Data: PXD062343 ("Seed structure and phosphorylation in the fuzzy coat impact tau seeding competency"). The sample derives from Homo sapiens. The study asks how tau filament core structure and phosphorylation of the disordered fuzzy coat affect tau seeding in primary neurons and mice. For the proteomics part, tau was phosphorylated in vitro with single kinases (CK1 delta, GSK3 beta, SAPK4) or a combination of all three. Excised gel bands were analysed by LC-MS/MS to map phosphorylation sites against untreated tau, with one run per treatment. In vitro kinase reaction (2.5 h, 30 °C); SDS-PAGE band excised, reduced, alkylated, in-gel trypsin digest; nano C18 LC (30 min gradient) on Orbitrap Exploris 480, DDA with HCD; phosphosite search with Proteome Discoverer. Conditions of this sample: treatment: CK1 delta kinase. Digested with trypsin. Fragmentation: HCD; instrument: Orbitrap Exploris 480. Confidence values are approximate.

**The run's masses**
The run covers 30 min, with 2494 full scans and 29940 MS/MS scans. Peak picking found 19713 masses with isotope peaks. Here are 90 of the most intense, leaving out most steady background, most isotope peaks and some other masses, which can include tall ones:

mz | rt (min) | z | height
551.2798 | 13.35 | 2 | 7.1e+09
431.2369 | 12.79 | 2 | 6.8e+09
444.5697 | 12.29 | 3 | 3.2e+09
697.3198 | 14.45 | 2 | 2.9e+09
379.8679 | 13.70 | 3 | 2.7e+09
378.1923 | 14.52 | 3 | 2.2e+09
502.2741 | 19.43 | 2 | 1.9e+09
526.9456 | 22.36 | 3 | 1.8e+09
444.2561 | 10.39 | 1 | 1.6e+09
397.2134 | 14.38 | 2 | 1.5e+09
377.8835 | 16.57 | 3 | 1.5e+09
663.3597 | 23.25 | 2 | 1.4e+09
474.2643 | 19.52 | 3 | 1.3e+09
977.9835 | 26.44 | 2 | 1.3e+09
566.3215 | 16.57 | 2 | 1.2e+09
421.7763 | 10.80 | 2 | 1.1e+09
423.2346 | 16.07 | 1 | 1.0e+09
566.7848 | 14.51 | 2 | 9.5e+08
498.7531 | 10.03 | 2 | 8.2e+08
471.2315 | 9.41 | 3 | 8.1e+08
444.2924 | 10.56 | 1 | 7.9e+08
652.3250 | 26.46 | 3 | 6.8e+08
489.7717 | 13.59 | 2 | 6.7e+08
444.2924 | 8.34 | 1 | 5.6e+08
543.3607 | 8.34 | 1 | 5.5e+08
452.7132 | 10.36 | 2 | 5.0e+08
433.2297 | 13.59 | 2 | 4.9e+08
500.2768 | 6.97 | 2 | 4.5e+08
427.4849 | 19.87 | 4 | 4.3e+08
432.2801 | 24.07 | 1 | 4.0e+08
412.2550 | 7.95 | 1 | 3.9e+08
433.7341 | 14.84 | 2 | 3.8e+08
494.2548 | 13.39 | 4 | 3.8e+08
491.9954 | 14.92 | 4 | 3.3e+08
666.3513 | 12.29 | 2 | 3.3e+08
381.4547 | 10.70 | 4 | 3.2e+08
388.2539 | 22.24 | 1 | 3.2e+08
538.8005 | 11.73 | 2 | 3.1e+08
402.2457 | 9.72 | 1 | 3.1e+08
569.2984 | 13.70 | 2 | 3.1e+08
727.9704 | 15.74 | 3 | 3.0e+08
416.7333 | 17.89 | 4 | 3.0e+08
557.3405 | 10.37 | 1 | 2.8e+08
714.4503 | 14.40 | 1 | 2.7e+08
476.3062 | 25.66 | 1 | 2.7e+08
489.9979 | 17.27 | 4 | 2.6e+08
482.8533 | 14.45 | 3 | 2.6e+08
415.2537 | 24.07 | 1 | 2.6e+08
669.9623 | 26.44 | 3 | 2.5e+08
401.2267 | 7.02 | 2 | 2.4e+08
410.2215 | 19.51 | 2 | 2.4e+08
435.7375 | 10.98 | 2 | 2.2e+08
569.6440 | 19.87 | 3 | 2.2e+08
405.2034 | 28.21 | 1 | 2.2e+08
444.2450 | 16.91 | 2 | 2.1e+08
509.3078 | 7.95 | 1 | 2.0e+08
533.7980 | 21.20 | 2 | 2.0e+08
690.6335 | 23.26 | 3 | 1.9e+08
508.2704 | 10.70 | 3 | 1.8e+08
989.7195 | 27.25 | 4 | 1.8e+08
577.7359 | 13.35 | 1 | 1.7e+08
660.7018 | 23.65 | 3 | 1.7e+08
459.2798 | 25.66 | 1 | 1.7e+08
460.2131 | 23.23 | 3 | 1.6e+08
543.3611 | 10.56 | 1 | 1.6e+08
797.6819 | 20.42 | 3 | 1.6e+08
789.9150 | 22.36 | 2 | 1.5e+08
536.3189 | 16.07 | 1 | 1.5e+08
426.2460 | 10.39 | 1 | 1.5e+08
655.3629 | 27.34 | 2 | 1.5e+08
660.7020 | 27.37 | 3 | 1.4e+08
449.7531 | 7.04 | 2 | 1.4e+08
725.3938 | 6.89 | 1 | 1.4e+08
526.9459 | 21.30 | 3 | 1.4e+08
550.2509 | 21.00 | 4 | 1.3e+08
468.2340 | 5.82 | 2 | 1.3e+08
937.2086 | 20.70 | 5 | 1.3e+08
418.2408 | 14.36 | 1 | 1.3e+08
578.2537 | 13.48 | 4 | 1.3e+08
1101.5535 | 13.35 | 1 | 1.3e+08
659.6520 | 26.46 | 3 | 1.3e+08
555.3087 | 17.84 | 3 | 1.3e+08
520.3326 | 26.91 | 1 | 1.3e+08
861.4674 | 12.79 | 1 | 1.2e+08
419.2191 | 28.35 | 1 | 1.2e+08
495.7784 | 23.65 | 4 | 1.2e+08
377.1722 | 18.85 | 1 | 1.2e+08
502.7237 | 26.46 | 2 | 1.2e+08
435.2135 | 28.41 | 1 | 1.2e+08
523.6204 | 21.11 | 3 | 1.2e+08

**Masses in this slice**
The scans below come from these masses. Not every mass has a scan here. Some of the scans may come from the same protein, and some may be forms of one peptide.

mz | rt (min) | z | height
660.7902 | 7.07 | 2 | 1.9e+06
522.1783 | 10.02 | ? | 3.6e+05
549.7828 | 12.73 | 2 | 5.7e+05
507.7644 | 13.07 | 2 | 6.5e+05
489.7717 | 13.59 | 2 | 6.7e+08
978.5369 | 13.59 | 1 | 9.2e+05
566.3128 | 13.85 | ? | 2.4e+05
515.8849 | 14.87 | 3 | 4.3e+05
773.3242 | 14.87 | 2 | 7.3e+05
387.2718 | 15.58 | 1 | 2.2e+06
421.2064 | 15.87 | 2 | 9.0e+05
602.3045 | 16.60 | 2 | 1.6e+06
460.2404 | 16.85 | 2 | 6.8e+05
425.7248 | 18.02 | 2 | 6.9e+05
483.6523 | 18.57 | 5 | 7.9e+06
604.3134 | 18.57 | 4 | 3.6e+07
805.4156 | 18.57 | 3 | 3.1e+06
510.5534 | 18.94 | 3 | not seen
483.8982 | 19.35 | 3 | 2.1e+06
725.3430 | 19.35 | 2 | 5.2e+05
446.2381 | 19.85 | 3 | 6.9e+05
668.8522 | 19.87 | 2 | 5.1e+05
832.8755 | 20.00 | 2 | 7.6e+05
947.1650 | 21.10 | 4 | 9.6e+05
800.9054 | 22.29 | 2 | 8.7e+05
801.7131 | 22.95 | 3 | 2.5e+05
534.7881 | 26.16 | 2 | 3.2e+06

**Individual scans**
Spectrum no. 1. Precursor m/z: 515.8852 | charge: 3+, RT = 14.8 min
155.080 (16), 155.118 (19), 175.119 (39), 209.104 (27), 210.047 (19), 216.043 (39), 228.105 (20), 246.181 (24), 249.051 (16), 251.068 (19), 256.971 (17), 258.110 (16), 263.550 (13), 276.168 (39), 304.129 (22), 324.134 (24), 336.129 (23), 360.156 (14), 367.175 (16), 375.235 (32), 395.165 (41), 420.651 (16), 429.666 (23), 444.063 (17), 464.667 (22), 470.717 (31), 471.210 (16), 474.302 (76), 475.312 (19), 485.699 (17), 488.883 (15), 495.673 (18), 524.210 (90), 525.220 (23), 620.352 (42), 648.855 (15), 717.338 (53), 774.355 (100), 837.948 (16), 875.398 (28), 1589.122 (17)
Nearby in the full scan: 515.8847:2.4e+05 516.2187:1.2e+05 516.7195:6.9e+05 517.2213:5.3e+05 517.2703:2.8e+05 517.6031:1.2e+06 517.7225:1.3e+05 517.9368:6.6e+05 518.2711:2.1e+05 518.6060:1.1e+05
Identified fragments:
y1 +R	175.119
y2 +T	276.168
y3 +V	375.235
y4 +V	474.302
y5 +Y(ph)	717.338
y6 +G	774.355
y7 +T	875.398
b2 +HA	209.104
b3 +D	324.134
b4 +A	395.165
b5 +E	524.210
b6++ +M(ox)	336.129
a4	367.175
internal ADA	258.110
imm Y(ph)	216.043
Top candidate: HADAEM(ox)TGY(ph)VVTR
Confidence: almost certain, 99%

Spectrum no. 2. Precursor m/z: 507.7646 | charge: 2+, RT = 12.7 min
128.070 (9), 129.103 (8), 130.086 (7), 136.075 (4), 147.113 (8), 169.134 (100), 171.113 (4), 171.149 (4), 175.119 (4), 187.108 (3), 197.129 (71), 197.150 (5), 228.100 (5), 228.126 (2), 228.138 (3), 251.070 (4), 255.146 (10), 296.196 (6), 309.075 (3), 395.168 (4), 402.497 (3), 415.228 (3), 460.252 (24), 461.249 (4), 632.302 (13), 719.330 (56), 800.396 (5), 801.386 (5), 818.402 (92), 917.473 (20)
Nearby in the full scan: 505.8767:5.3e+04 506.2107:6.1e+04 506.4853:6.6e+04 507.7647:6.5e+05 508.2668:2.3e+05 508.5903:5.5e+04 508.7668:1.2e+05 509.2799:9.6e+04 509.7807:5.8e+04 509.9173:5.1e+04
Identified fragments:
y1 +R	175.119
y4 +TSP	460.252
y6 +GD	632.302
y7 +S	719.330
y8 +V	818.402
y9 +V	917.473
b2 +PV	197.129
b3 +V	296.196
y2-NH3	255.146
y8-H2O	800.396
a2	169.134
internal VS	187.108
Top candidate: PVVSGDTSPR
Confidence: almost certain, 99%

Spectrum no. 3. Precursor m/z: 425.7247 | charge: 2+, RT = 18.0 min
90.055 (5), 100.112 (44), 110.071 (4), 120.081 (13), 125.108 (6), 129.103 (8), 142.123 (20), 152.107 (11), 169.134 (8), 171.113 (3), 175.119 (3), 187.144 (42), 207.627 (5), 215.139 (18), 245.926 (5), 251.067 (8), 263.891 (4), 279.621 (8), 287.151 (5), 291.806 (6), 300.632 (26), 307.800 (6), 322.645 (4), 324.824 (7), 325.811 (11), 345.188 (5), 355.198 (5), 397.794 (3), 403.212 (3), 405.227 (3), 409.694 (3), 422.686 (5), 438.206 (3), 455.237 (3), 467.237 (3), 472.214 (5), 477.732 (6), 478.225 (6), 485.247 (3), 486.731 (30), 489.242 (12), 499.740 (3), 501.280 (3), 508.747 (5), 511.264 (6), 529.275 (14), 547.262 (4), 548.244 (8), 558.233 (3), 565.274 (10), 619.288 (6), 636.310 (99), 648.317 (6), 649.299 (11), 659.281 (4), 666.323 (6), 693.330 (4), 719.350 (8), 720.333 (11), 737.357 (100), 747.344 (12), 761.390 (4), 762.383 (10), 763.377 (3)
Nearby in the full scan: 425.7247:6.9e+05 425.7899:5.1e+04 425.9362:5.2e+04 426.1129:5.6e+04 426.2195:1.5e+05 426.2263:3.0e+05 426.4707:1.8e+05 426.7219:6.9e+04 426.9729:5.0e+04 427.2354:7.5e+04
Identified fragments:
y1 +A	90.055
y4 +REN	489.242
y5 +F	636.310
y6 +T	737.357
b2 +LT	215.139
b6	761.390
y4-NH3	472.214
y5-NH3	619.288
y6-H2O	719.350
y6-NH3	720.333
b4-NH3	501.280
a2	187.144
internal TFR	405.227
internal FREN	547.262
imm F	120.081
Top candidate: LTFRENA
Confidence: highly likely, 95%

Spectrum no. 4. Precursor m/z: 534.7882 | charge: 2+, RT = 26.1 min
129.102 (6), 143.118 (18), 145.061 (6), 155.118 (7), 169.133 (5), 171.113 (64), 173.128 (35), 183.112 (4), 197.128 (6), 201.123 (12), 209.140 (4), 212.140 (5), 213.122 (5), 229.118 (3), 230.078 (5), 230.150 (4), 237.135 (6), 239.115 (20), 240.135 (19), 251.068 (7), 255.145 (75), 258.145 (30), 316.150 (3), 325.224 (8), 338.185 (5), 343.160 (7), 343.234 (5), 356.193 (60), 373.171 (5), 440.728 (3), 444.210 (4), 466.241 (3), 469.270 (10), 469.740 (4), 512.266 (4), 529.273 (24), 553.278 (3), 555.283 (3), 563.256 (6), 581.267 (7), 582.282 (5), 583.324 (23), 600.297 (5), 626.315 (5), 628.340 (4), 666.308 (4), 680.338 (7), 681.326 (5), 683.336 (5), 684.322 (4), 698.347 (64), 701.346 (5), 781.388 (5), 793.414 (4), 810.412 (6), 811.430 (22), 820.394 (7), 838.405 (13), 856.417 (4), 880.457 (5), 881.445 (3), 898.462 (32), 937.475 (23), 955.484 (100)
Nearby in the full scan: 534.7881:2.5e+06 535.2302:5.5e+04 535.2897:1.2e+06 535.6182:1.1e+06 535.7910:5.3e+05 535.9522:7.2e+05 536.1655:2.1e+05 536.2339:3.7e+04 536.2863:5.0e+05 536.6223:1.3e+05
Identified fragments:
y2 +HV	255.145
y3 +T	356.193
y5 +NI	583.324
y6 +D	698.347
y7 +L	811.430
y8 +S	898.462
y9 +G	955.484
b2 +IG	171.113
b3 +S	258.145
b6 +LDN	600.297
y2-H2O	237.135
y3-H2O	338.185
y6-H2O	680.338
y6-NH3	681.326
y7-H2O	793.414
y8-H2O	880.457
y8-NH3	881.445
y8-H2O++	440.728
y9-H2O	937.475
b3-H2O	240.135
a2	143.118
a3	230.150
internal GS	145.061
internal SL-CO	173.128
internal SL-H2O	183.112
internal SL	201.123
internal LD	229.118
internal DN	230.078
internal TH	239.115
internal SLD	316.150
internal LDN	343.160
internal GSLD	373.171
internal DNIT	444.210
internal NITH	466.241
Top candidate: IGSLDNITHV
Confidence: almost certain, 99%

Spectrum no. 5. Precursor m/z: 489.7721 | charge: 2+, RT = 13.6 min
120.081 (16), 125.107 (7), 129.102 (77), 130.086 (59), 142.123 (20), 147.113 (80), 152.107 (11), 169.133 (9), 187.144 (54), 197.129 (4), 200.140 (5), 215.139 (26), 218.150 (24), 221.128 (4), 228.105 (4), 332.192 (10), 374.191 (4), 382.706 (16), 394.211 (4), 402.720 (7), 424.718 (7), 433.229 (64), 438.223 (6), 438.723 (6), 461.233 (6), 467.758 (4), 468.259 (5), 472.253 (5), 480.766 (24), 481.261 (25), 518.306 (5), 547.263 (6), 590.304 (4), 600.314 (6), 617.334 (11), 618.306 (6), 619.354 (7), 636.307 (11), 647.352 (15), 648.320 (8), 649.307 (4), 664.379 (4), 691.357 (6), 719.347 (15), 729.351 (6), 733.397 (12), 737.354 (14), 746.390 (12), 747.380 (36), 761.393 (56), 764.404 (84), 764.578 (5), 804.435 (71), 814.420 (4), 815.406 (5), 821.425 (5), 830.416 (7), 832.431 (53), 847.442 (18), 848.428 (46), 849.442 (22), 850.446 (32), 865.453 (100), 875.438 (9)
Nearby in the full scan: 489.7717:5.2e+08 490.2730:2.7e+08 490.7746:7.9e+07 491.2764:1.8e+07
Compared with scan 3, this peptide measures about 128.09 Da heavier. Recurring here: scan 3's b2 and b6. Shifted by that mass: that scan's y1 to 218.150 (y2 here), y4 to 617.334 (y5 here), y5 to 764.404 (y6 here), y6 to 865.453 (y7 here).
Identified fragments:
y1 +K	147.113
y2 +A	218.150
y3 +N	332.192
y4 +E	461.233
y5 +R	617.334
y6 +F	764.404
y6++	382.706
y7 +T	865.453
y7++	433.229
b2 +LT	215.139
b4 +FR	518.306
b5 +E	647.352
b6 +N	761.393
b7 +A	832.431
y1-H2O	129.102
y1-NH3	130.086
y2-H2O	200.140
y5-NH3	600.314
y6-H2O	746.390
y6-NH3	747.380
y6-NH3++	374.191
y7-H2O	847.442
y7-NH3	848.428
y7-NH3++	424.718
b2-H2O	197.129
b7-H2O	814.420
b7-NH3	815.406
a2	187.144
a5	619.354
a6	733.397
a7	804.435
prec-H2O++	480.766
prec-NH3++	481.261
internal FREN	547.263
imm F	120.081
Top candidate: LTFRENAK
Confidence: almost certain, 99%

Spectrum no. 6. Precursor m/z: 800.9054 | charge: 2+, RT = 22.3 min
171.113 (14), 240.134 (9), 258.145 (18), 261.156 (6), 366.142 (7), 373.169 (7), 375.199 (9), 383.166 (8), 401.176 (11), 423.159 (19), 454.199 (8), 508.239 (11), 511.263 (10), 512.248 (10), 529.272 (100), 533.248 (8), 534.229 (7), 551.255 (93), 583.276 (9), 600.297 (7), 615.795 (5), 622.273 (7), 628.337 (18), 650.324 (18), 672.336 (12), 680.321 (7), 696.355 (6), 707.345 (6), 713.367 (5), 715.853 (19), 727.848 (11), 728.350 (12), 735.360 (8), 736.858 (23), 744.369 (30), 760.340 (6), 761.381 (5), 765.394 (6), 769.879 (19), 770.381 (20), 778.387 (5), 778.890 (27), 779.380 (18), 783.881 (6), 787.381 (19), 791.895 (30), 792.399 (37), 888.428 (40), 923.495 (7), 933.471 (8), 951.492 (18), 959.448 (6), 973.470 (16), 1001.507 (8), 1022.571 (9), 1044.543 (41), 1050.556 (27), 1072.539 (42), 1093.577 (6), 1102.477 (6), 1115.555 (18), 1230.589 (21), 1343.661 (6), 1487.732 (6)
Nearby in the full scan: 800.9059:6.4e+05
Identified fragments: no ion series assigned
Top candidate: no reliable match

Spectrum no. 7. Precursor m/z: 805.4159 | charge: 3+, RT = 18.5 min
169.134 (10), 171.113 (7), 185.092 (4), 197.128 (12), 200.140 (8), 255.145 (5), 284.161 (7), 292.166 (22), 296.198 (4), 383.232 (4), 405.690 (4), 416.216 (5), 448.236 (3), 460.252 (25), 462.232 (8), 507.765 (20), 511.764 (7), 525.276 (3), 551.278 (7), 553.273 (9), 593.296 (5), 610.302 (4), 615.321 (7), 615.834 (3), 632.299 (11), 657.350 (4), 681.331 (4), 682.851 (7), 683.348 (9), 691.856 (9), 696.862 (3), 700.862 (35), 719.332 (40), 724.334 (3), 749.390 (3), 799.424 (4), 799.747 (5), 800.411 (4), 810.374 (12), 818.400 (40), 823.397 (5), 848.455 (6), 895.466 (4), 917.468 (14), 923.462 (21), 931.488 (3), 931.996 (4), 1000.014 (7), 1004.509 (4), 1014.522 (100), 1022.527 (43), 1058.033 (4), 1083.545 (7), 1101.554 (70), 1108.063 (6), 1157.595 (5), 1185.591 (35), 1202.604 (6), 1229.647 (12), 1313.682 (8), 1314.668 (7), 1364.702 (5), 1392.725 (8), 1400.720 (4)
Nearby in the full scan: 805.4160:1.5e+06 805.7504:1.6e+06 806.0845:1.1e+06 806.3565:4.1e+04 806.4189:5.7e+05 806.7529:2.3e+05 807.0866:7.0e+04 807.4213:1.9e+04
Compared with scan 2, the neutral mass is about 1399.71 Da heavier. Shared peaks include that scan's y4, y6, y7, y8 and y9.
Identified fragments:
y4	460.252
y6 +GD	632.299
y7 +S	719.332
y8 +V	818.400
y9 +V	917.468
y10 +P	1014.522
y10++	507.765
y11 +S	1101.554
y11++	551.278
y12 +K	1229.647
y13++ +Y	696.862
y18++	931.488
y19++ +H	1000.014
y21++ +TD	1108.063
b2 +AK	200.140
b4 +TD	416.216
b5 +H	553.273
b7 +GA	681.331
b8 +E	810.374
b8++	405.690
b9 +I	923.462
b9++	462.232
b10 +V	1022.527
b10++	511.764
b11 +Y	1185.591
b11++	593.296
b12 +K	1313.682
b12++	657.350
b13 +S	1400.720
b13++	700.862
b14++ +P	749.390
b16++ +VV	848.455
y2-NH3	255.145
y11-H2O	1083.545
b3-NH3	284.161
b10-H2O	1004.509
b13-H2O++	691.856
a5	525.276
a9	895.466
a11	1157.595
prec-NH3+++	799.747
internal PV-CO	169.134
internal SP	185.092
internal PV	197.128
internal YK	292.166
internal PVV	296.198
internal SPVV	383.232
y18++ isotope	931.996
Top candidate: AKTDHGAEIVYKSPVVSGDTSPR
Confidence: almost certain, 99%

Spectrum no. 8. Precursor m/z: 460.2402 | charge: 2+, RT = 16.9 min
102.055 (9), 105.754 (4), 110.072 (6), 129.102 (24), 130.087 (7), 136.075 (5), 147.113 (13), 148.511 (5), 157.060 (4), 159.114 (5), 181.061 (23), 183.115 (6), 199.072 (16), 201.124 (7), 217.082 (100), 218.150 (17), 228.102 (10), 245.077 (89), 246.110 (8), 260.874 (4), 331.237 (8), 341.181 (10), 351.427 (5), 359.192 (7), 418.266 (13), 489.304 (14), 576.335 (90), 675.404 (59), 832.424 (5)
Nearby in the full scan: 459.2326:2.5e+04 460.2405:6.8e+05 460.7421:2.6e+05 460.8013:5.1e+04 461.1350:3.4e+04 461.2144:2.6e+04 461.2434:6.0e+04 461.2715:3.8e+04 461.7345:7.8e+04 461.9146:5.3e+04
Identified fragments:
y1 +K	147.113
y2 +A	218.150
y3 +L	331.237
y4 +S	418.266
y5 +A	489.304
y6 +S	576.335
y7 +V	675.404
b2 +DE	245.077
y1-H2O	129.102
y1-NH3	130.087
y2-NH3	201.124
a2	217.082
internal SAS	246.110
internal SASL	359.192
imm E	102.055
Top candidate: DEVSASLAK
Confidence: almost certain, 99%

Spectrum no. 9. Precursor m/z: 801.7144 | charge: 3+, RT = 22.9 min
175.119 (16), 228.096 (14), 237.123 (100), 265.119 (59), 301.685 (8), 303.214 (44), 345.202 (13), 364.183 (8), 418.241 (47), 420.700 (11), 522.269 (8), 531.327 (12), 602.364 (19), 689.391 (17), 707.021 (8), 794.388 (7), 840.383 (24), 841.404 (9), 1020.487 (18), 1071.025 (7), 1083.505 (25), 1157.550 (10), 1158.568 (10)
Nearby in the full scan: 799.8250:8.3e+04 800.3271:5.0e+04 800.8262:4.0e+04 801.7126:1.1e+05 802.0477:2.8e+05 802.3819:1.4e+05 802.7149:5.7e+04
Identified fragments:
y1 +R	175.119
y2 +K	303.214
y3 +D	418.241
y4 +I	531.327
y5 +A	602.364
y5++	301.685
y6 +S	689.391
y6++	345.202
y7 +C(triox)	840.383
y7++	420.700
y10 +GSV	1083.505
y20++	1020.487
b2 +TY	265.119
b3 +V	364.183
b12	1157.550
a2	237.123
Top candidate: TYVSPTHVGSGAYGSVC(triox)SAIDKR
Confidence: highly likely, 90%

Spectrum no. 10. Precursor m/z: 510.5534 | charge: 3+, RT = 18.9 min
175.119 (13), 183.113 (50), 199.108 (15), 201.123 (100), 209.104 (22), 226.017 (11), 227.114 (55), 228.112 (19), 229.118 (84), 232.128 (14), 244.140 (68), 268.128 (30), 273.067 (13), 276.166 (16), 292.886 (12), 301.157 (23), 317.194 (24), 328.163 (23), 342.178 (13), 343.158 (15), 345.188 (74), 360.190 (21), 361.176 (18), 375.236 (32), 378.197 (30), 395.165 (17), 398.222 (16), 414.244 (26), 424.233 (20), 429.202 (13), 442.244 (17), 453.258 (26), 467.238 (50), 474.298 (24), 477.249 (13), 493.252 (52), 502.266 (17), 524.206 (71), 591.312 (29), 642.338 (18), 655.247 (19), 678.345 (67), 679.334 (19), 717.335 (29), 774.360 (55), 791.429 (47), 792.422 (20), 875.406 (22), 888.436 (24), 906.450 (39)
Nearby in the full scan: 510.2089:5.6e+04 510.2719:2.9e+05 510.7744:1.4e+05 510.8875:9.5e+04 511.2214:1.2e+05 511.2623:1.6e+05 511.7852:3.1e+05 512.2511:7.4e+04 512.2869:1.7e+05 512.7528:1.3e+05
Compared with scan 1, this peptide measures about 16.00 Da lighter. Shared peaks include scan 1's b5, y1, y2, y3, y4, y5, y6 and y7.
Identified fragments:
y1 +R	175.119
y2 +T	276.166
y3 +V	375.236
y4 +V	474.298
y5 +Y(ph)	717.335
y6 +G	774.360
y7 +T	875.406
b2 +HA	209.104
b4 +DA	395.165
b5 +E	524.206
b6 +M	655.247
y7-H2O++	429.202
Top candidate: HADAEMTGY(ph)VVTR
Confidence: almost certain, 99%

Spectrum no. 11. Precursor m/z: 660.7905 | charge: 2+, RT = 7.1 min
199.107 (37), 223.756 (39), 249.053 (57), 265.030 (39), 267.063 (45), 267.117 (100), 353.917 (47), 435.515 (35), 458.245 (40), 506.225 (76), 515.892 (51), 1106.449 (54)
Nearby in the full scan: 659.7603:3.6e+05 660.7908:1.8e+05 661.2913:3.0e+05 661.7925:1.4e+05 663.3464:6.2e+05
Identified fragments:
y10	1106.449
b5	506.225
Top candidate: TLSGM(ox)C(cam)SGHQAR
Confidence: about even, 60%
Also possible: something unlisted (about even, 40%)

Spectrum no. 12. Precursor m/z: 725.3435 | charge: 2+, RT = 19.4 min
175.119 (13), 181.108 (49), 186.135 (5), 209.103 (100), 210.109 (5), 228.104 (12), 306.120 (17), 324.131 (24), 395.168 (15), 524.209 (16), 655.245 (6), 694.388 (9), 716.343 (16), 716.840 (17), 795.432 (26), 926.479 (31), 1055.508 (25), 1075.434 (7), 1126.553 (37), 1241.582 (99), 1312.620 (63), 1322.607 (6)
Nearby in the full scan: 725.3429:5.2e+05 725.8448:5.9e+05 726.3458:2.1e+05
Against scan 10, this peptide measures about 79.97 Da lighter. Shared peaks include that scan's b2, b4, b5, b6 and y1. Shifted by that mass: scan 10's y6 to 694.388, y7 to 795.432.
Identified fragments:
y1 +R	175.119
y6	694.388
y7 +T	795.432
y8 +M	926.479
y9 +E	1055.508
y10 +A	1126.553
y11 +D	1241.582
y12 +A	1312.620
b2 +HA	209.103
b3 +D	324.131
b4 +A	395.168
b5 +E	524.209
b6 +M	655.245
b10	1075.434
b3-H2O	306.120
a2	181.108
prec-H2O++	716.343
prec-NH3++	716.840
b2 isotope	210.109
Top candidate: HADAEMTGYVVTR
Confidence: almost certain, 99%

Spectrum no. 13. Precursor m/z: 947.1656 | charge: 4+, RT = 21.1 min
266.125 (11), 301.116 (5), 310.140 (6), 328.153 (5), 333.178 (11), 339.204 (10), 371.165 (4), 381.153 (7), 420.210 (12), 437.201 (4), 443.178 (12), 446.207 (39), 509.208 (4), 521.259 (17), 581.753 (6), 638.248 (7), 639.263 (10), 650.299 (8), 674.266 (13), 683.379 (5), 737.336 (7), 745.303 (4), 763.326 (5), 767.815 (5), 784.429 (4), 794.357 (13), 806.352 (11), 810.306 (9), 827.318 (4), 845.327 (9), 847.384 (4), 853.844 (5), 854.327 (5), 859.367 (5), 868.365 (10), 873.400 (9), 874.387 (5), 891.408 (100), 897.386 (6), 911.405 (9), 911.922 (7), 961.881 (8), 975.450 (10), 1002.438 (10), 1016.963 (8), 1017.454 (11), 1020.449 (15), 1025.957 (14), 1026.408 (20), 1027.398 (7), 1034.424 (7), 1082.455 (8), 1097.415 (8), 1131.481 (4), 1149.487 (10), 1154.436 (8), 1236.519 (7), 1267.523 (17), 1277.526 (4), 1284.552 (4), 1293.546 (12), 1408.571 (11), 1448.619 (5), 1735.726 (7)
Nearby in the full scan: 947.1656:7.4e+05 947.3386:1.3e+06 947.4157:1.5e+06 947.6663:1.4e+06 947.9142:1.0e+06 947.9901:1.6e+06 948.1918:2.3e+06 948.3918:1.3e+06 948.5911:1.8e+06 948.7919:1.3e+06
Identified fragments:
y3 +GEK	333.178
y21+++	847.384
b9	1017.454
b10 +N	1131.481
Top candidate: TEDESLVENNDNIDEEAREELREQVYDAM(ox)GEK
Confidence: about even, 45%
Also possible: GC(cam)NIKGEDESWDFGTGAGFYVDATEDPWKTNYR (less likely, 10%); something unlisted (about even, 45%)

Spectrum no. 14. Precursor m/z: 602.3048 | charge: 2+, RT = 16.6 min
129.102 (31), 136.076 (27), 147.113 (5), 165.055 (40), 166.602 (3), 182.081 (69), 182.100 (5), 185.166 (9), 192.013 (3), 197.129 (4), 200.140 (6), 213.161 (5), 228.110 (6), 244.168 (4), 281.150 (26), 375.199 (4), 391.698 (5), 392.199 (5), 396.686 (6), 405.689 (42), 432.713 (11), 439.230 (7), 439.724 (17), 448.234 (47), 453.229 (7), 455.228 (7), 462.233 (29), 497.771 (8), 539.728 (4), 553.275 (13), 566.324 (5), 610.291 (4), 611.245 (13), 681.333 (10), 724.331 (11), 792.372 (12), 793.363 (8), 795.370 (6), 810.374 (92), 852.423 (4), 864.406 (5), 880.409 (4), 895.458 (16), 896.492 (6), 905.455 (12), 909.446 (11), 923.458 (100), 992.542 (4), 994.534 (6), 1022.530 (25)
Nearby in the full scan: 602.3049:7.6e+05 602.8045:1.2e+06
Against scan 7, this peptide measures about 1210.63 Da lighter. The peaks in common include that scan's b2, b5, b7, b8, b8++, b9, b9++ and b10.
Identified fragments:
y1 +Y	182.081
y2 +V	281.150
b2 +AK	200.140
b5 +TDH	553.275
b6 +G	610.291
b7 +A	681.333
b8 +E	810.374
b8++	405.689
b9 +I	923.458
b9++	462.233
b10 +V	1022.530
b8-H2O++	396.686
b9-H2O	905.455
b9-H2O++	453.229
a9	895.458
a10	994.534
internal IV-CO	185.166
internal IV	213.161
imm Y	136.076
Top candidate: AKTDHGAEIVY
Confidence: almost certain, 98%

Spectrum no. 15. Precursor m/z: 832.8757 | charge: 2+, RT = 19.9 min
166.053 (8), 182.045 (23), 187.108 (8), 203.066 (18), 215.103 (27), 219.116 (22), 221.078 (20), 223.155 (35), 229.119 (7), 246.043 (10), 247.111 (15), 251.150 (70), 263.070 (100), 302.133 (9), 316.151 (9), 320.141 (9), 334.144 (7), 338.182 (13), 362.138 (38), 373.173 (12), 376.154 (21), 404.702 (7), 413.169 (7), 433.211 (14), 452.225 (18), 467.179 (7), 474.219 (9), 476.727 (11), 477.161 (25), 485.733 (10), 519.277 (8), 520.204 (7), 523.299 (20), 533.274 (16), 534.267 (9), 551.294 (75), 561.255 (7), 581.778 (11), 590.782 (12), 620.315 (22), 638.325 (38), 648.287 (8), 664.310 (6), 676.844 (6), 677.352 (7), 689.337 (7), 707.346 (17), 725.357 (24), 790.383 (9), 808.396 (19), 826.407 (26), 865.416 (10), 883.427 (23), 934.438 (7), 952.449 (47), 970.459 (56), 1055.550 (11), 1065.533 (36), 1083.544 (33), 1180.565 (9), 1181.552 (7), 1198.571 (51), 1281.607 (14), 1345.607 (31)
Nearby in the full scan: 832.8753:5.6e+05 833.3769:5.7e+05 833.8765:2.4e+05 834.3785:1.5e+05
Identified fragments:
y2 +DS	221.078
y4 +M(ox)V	467.179
b2 +HL	251.150
b3 +S	338.182
b4 +N	452.225
b5 +V	551.294
b6 +S	638.325
b7 +S	725.357
b8 +T	826.407
b9 +G	883.427
b10 +S	970.459
b10++	485.733
b11 +I	1083.544
b12 +D	1198.571
b13 +M(ox)	1345.607
y2-H2O	203.066
y3-H2O	302.133
b5-NH3	534.267
b6-H2O	620.315
b7-H2O	707.346
b8-H2O	808.396
b8-H2O++	404.702
b9-H2O	865.416
b9-H2O++	433.211
b10-H2O	952.449
b10-H2O++	476.727
b11-H2O	1065.533
b12-H2O	1180.565
b12-NH3	1181.552
b12-H2O++	590.782
b13-CH4SO	1281.607
a2	223.155
a5	523.299
a11	1055.550
internal VS	187.108
internal VD	215.103
internal M(ox)V-CO	219.116
internal ID	229.119
internal M(ox)V	247.111
internal DM(ox)	263.070
internal SID	316.151
internal DM(ox)V	362.138
internal GSID	373.173
internal IDM(ox)	376.154
Top candidate: HLSNVSSTGSIDM(ox)VDS
Confidence: almost certain, 99%

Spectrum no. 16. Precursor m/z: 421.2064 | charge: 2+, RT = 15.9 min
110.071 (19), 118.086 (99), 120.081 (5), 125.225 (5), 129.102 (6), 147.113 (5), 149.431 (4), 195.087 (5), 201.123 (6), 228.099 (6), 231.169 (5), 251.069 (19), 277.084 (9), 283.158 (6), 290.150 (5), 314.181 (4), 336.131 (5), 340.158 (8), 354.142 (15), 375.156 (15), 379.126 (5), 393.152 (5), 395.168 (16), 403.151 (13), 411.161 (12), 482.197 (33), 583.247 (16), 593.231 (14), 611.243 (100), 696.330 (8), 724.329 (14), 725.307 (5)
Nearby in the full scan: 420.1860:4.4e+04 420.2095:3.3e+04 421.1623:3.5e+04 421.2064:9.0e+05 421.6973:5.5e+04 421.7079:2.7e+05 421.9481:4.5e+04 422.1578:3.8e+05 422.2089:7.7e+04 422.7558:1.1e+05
Identified fragments:
y1 +V	118.086
y2 +I	231.169
b3 +TDH	354.142
b4 +G	411.161
b5 +A	482.197
b6 +E	611.243
b7 +I	724.329
b3-H2O	336.131
b4-H2O	393.152
b6-H2O	593.231
a6	583.247
a7	696.330
internal HG	195.087
internal HGAE	395.168
imm H	110.071
Top candidate: TDHGAEIV
Confidence: almost certain, 98%

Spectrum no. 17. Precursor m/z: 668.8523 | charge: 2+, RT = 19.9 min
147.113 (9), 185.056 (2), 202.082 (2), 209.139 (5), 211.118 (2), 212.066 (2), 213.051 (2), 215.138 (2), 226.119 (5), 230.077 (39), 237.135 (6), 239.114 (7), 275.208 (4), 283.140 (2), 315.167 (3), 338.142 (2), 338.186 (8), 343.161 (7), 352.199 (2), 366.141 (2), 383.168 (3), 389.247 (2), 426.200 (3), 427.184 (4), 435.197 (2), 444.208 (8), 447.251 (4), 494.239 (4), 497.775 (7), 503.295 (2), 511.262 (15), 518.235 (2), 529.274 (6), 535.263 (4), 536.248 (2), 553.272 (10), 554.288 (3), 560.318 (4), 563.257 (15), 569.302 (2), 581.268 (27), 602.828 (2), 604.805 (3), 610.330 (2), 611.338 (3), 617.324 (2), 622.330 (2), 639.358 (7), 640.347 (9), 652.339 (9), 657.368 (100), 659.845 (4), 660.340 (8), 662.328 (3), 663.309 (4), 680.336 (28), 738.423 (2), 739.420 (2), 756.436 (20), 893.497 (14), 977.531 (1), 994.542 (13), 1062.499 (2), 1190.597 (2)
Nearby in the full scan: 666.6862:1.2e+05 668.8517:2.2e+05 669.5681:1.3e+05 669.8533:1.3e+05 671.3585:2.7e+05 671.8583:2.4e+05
Identified fragments:
y1 +K	147.113
y2 +K	275.208
y3 +N	389.247
y5 +GG	503.295
y6 +G	560.318
y7 +P	657.368
y8 +V	756.436
y9 +H	893.497
y9++	447.251
y10 +T	994.542
y10++	497.775
y12++ +NI	611.338
b2 +DN	230.077
b3 +I	343.161
b4 +T	444.208
b5 +H	581.268
b6 +V	680.336
b11	1062.499
b12 +K	1190.597
y7-NH3	640.347
y12-NH3++	602.828
b2-H2O	212.066
b2-NH3	213.051
b4-H2O	426.200
b4-NH3	427.184
b5-H2O	563.257
b6-H2O	662.328
b6-NH3	663.309
a2	202.082
a3	315.167
a5	553.272
a6	652.339
prec-H2O++	659.845
prec-NH3++	660.340
internal HV-CO	209.139
internal TH-CO	211.118
internal IT	215.138
internal HV	237.135
internal TH	239.114
internal ITH	352.199
internal PGGGN	383.168
internal PGGGNK	511.262
Top candidate: DNITHVPGGGNKK
Confidence: almost certain, 99%

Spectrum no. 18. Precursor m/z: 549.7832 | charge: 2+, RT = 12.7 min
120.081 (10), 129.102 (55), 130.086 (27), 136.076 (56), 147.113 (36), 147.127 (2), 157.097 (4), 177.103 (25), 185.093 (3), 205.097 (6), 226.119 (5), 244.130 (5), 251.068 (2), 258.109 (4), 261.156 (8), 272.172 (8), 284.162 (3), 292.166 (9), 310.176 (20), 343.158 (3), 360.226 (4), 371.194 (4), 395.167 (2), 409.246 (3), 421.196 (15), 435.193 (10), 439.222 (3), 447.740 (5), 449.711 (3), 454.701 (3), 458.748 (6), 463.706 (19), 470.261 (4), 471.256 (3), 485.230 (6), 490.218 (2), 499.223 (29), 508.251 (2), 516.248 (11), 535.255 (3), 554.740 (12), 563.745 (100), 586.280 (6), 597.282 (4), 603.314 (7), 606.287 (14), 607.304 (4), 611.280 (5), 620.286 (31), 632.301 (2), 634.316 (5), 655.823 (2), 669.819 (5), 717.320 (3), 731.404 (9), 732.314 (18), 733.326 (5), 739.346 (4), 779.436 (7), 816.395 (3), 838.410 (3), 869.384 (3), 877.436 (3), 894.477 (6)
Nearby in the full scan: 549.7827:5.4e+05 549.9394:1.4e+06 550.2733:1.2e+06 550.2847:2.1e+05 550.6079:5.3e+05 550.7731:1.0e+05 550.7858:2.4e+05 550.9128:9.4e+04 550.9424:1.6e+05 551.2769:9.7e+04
Identified fragments:
y1 +K	147.113
y2 +N	261.156
y3 +V	360.226
y5 +QD	603.314
y6 +K	731.404
y7 +Y	894.477
y7++	447.740
b2 +GF	205.097
b6	739.346
b7 +V	838.410
y1-H2O	129.102
y1-NH3	130.086
y2-NH3	244.130
y5-NH3	586.280
y7-NH3	877.436
y7-NH3++	439.222
a2	177.103
internal KQDV	471.256
internal YKQD	535.255
imm F	120.081
imm Y	136.076
Top candidate: GFYKQDVNK
Confidence: almost certain, 98%

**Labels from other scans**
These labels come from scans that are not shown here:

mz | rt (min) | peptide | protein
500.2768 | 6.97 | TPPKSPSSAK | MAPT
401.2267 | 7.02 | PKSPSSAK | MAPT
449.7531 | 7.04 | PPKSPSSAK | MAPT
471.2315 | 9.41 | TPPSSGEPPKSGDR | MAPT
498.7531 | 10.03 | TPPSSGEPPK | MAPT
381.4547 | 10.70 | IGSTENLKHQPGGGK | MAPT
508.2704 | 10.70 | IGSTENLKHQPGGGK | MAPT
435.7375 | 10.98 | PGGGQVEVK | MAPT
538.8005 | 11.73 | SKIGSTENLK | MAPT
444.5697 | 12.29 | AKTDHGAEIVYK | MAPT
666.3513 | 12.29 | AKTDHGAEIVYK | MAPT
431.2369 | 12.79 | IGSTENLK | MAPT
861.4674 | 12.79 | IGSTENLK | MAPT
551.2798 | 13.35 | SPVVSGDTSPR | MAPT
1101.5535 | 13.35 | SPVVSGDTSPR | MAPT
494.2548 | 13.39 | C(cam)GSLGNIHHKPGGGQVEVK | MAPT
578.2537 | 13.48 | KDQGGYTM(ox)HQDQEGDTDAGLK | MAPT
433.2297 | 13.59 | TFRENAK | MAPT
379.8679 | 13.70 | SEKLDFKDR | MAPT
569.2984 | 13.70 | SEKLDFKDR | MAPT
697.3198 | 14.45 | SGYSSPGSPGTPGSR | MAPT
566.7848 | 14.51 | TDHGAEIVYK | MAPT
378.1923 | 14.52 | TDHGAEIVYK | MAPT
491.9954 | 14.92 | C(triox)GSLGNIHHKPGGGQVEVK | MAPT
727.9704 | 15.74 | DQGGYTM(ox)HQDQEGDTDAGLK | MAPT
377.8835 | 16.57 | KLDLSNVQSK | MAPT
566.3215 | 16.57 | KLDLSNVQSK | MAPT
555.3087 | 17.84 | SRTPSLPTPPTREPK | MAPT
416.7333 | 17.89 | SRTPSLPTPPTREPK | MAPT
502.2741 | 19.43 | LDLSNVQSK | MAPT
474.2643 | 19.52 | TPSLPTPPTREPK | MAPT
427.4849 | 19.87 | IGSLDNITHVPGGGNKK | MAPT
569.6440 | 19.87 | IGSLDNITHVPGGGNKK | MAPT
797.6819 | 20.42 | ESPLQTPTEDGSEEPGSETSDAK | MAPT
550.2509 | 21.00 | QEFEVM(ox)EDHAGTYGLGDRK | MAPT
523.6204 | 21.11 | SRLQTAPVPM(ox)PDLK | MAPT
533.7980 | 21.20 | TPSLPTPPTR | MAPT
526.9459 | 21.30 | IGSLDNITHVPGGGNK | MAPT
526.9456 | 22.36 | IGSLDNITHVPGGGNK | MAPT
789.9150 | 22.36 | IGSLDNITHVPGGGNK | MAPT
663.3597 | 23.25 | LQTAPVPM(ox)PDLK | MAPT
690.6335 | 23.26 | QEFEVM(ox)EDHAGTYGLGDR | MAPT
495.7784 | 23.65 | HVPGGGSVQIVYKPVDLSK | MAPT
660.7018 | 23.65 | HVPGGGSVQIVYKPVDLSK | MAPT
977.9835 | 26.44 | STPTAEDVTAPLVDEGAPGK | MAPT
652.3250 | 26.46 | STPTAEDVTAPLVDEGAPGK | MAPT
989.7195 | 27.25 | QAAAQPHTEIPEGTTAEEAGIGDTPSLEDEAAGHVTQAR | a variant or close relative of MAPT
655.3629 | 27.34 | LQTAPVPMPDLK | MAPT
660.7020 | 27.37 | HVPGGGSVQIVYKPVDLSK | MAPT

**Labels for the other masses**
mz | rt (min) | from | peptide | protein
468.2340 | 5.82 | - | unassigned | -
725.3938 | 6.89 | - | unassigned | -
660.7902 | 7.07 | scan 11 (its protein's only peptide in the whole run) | TLSGM(ox)C(cam)SGHQAR (uncertain) | UNC45B, if the peptide is right (rests on one peptide)
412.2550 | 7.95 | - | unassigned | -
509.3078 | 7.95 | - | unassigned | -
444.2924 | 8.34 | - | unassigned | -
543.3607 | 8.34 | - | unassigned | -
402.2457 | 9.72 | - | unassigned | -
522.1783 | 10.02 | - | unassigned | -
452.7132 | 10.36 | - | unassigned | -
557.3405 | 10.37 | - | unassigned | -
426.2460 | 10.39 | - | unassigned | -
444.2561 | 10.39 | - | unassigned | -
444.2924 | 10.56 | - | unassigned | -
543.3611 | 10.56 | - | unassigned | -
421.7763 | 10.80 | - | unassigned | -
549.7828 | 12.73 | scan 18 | GFYKQDVNK | MAPK13
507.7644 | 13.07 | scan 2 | PVVSGDTSPR | MAPT
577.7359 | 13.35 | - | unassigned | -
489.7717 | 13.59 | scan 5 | LTFRENAK | MAPT
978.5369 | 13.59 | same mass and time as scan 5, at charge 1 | LTFRENAK | MAPT
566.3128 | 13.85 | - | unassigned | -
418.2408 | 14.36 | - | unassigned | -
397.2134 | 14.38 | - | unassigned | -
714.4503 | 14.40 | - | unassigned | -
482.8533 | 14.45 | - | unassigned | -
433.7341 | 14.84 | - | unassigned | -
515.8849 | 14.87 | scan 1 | HADAEM(ox)TGY(ph)VVTR | MAPK13
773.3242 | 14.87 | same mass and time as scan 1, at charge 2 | HADAEM(ox)TGY(ph)VVTR | MAPK13
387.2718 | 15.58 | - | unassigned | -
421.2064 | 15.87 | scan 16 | TDHGAEIV | MAPT
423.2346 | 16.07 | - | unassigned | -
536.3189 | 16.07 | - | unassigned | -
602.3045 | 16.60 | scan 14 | AKTDHGAEIVY | MAPT
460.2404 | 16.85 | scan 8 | DEVSASLAK | MAPT
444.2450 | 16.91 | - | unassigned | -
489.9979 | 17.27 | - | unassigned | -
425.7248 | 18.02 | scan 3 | LTFRENA | MAPT
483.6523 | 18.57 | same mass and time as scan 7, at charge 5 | AKTDHGAEIVYKSPVVSGDTSPR | MAPT
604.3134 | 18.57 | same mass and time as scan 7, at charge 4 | AKTDHGAEIVYKSPVVSGDTSPR | MAPT
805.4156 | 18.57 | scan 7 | AKTDHGAEIVYKSPVVSGDTSPR | MAPT
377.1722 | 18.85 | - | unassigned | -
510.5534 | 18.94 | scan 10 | HADAEMTGY(ph)VVTR | MAPK13
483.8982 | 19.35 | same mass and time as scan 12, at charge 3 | HADAEMTGYVVTR | MAPK13
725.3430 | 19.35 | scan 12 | HADAEMTGYVVTR | MAPK13
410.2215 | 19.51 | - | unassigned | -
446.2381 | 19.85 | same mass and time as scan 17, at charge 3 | DNITHVPGGGNKK | MAPT
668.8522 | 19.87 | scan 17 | DNITHVPGGGNKK | MAPT
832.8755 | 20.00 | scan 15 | HLSNVSSTGSIDM(ox)VDS | MAPT
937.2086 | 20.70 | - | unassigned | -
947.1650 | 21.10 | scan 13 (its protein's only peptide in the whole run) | TEDESLVENNDNIDEEAREELREQVYDAM(ox)GEK (only a guess) | NASP, if the peptide is right (rests on one peptide)
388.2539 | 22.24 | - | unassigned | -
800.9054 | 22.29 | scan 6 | unassigned | -
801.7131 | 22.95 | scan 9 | TYVSPTHVGSGAYGSVC(triox)SAIDKR | MAPK13
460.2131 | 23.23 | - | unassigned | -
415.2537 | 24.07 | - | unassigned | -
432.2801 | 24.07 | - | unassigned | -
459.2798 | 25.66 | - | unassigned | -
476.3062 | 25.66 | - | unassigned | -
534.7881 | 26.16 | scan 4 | IGSLDNITHV | MAPT
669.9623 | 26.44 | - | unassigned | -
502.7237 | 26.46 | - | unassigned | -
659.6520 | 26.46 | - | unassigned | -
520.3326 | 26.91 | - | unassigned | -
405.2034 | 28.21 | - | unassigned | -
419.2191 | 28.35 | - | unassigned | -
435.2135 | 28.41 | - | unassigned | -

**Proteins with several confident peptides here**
- Scans 1, 9, 10, 12 and 18: 3 peptides of Mitogen-activated protein kinase 13 (MAPK13, O15264). These scans cover residues 8-16, 24-46 and 174-186 of its 365 residues.
- Scans 2, 3, 4, 5, 7, 8, 14, 15, 16 and 17: 10 peptides of Microtubule-associated protein tau (MAPT, P10636). These scans cover residues 671-687, 693-739 and 747-755 of its 758 residues.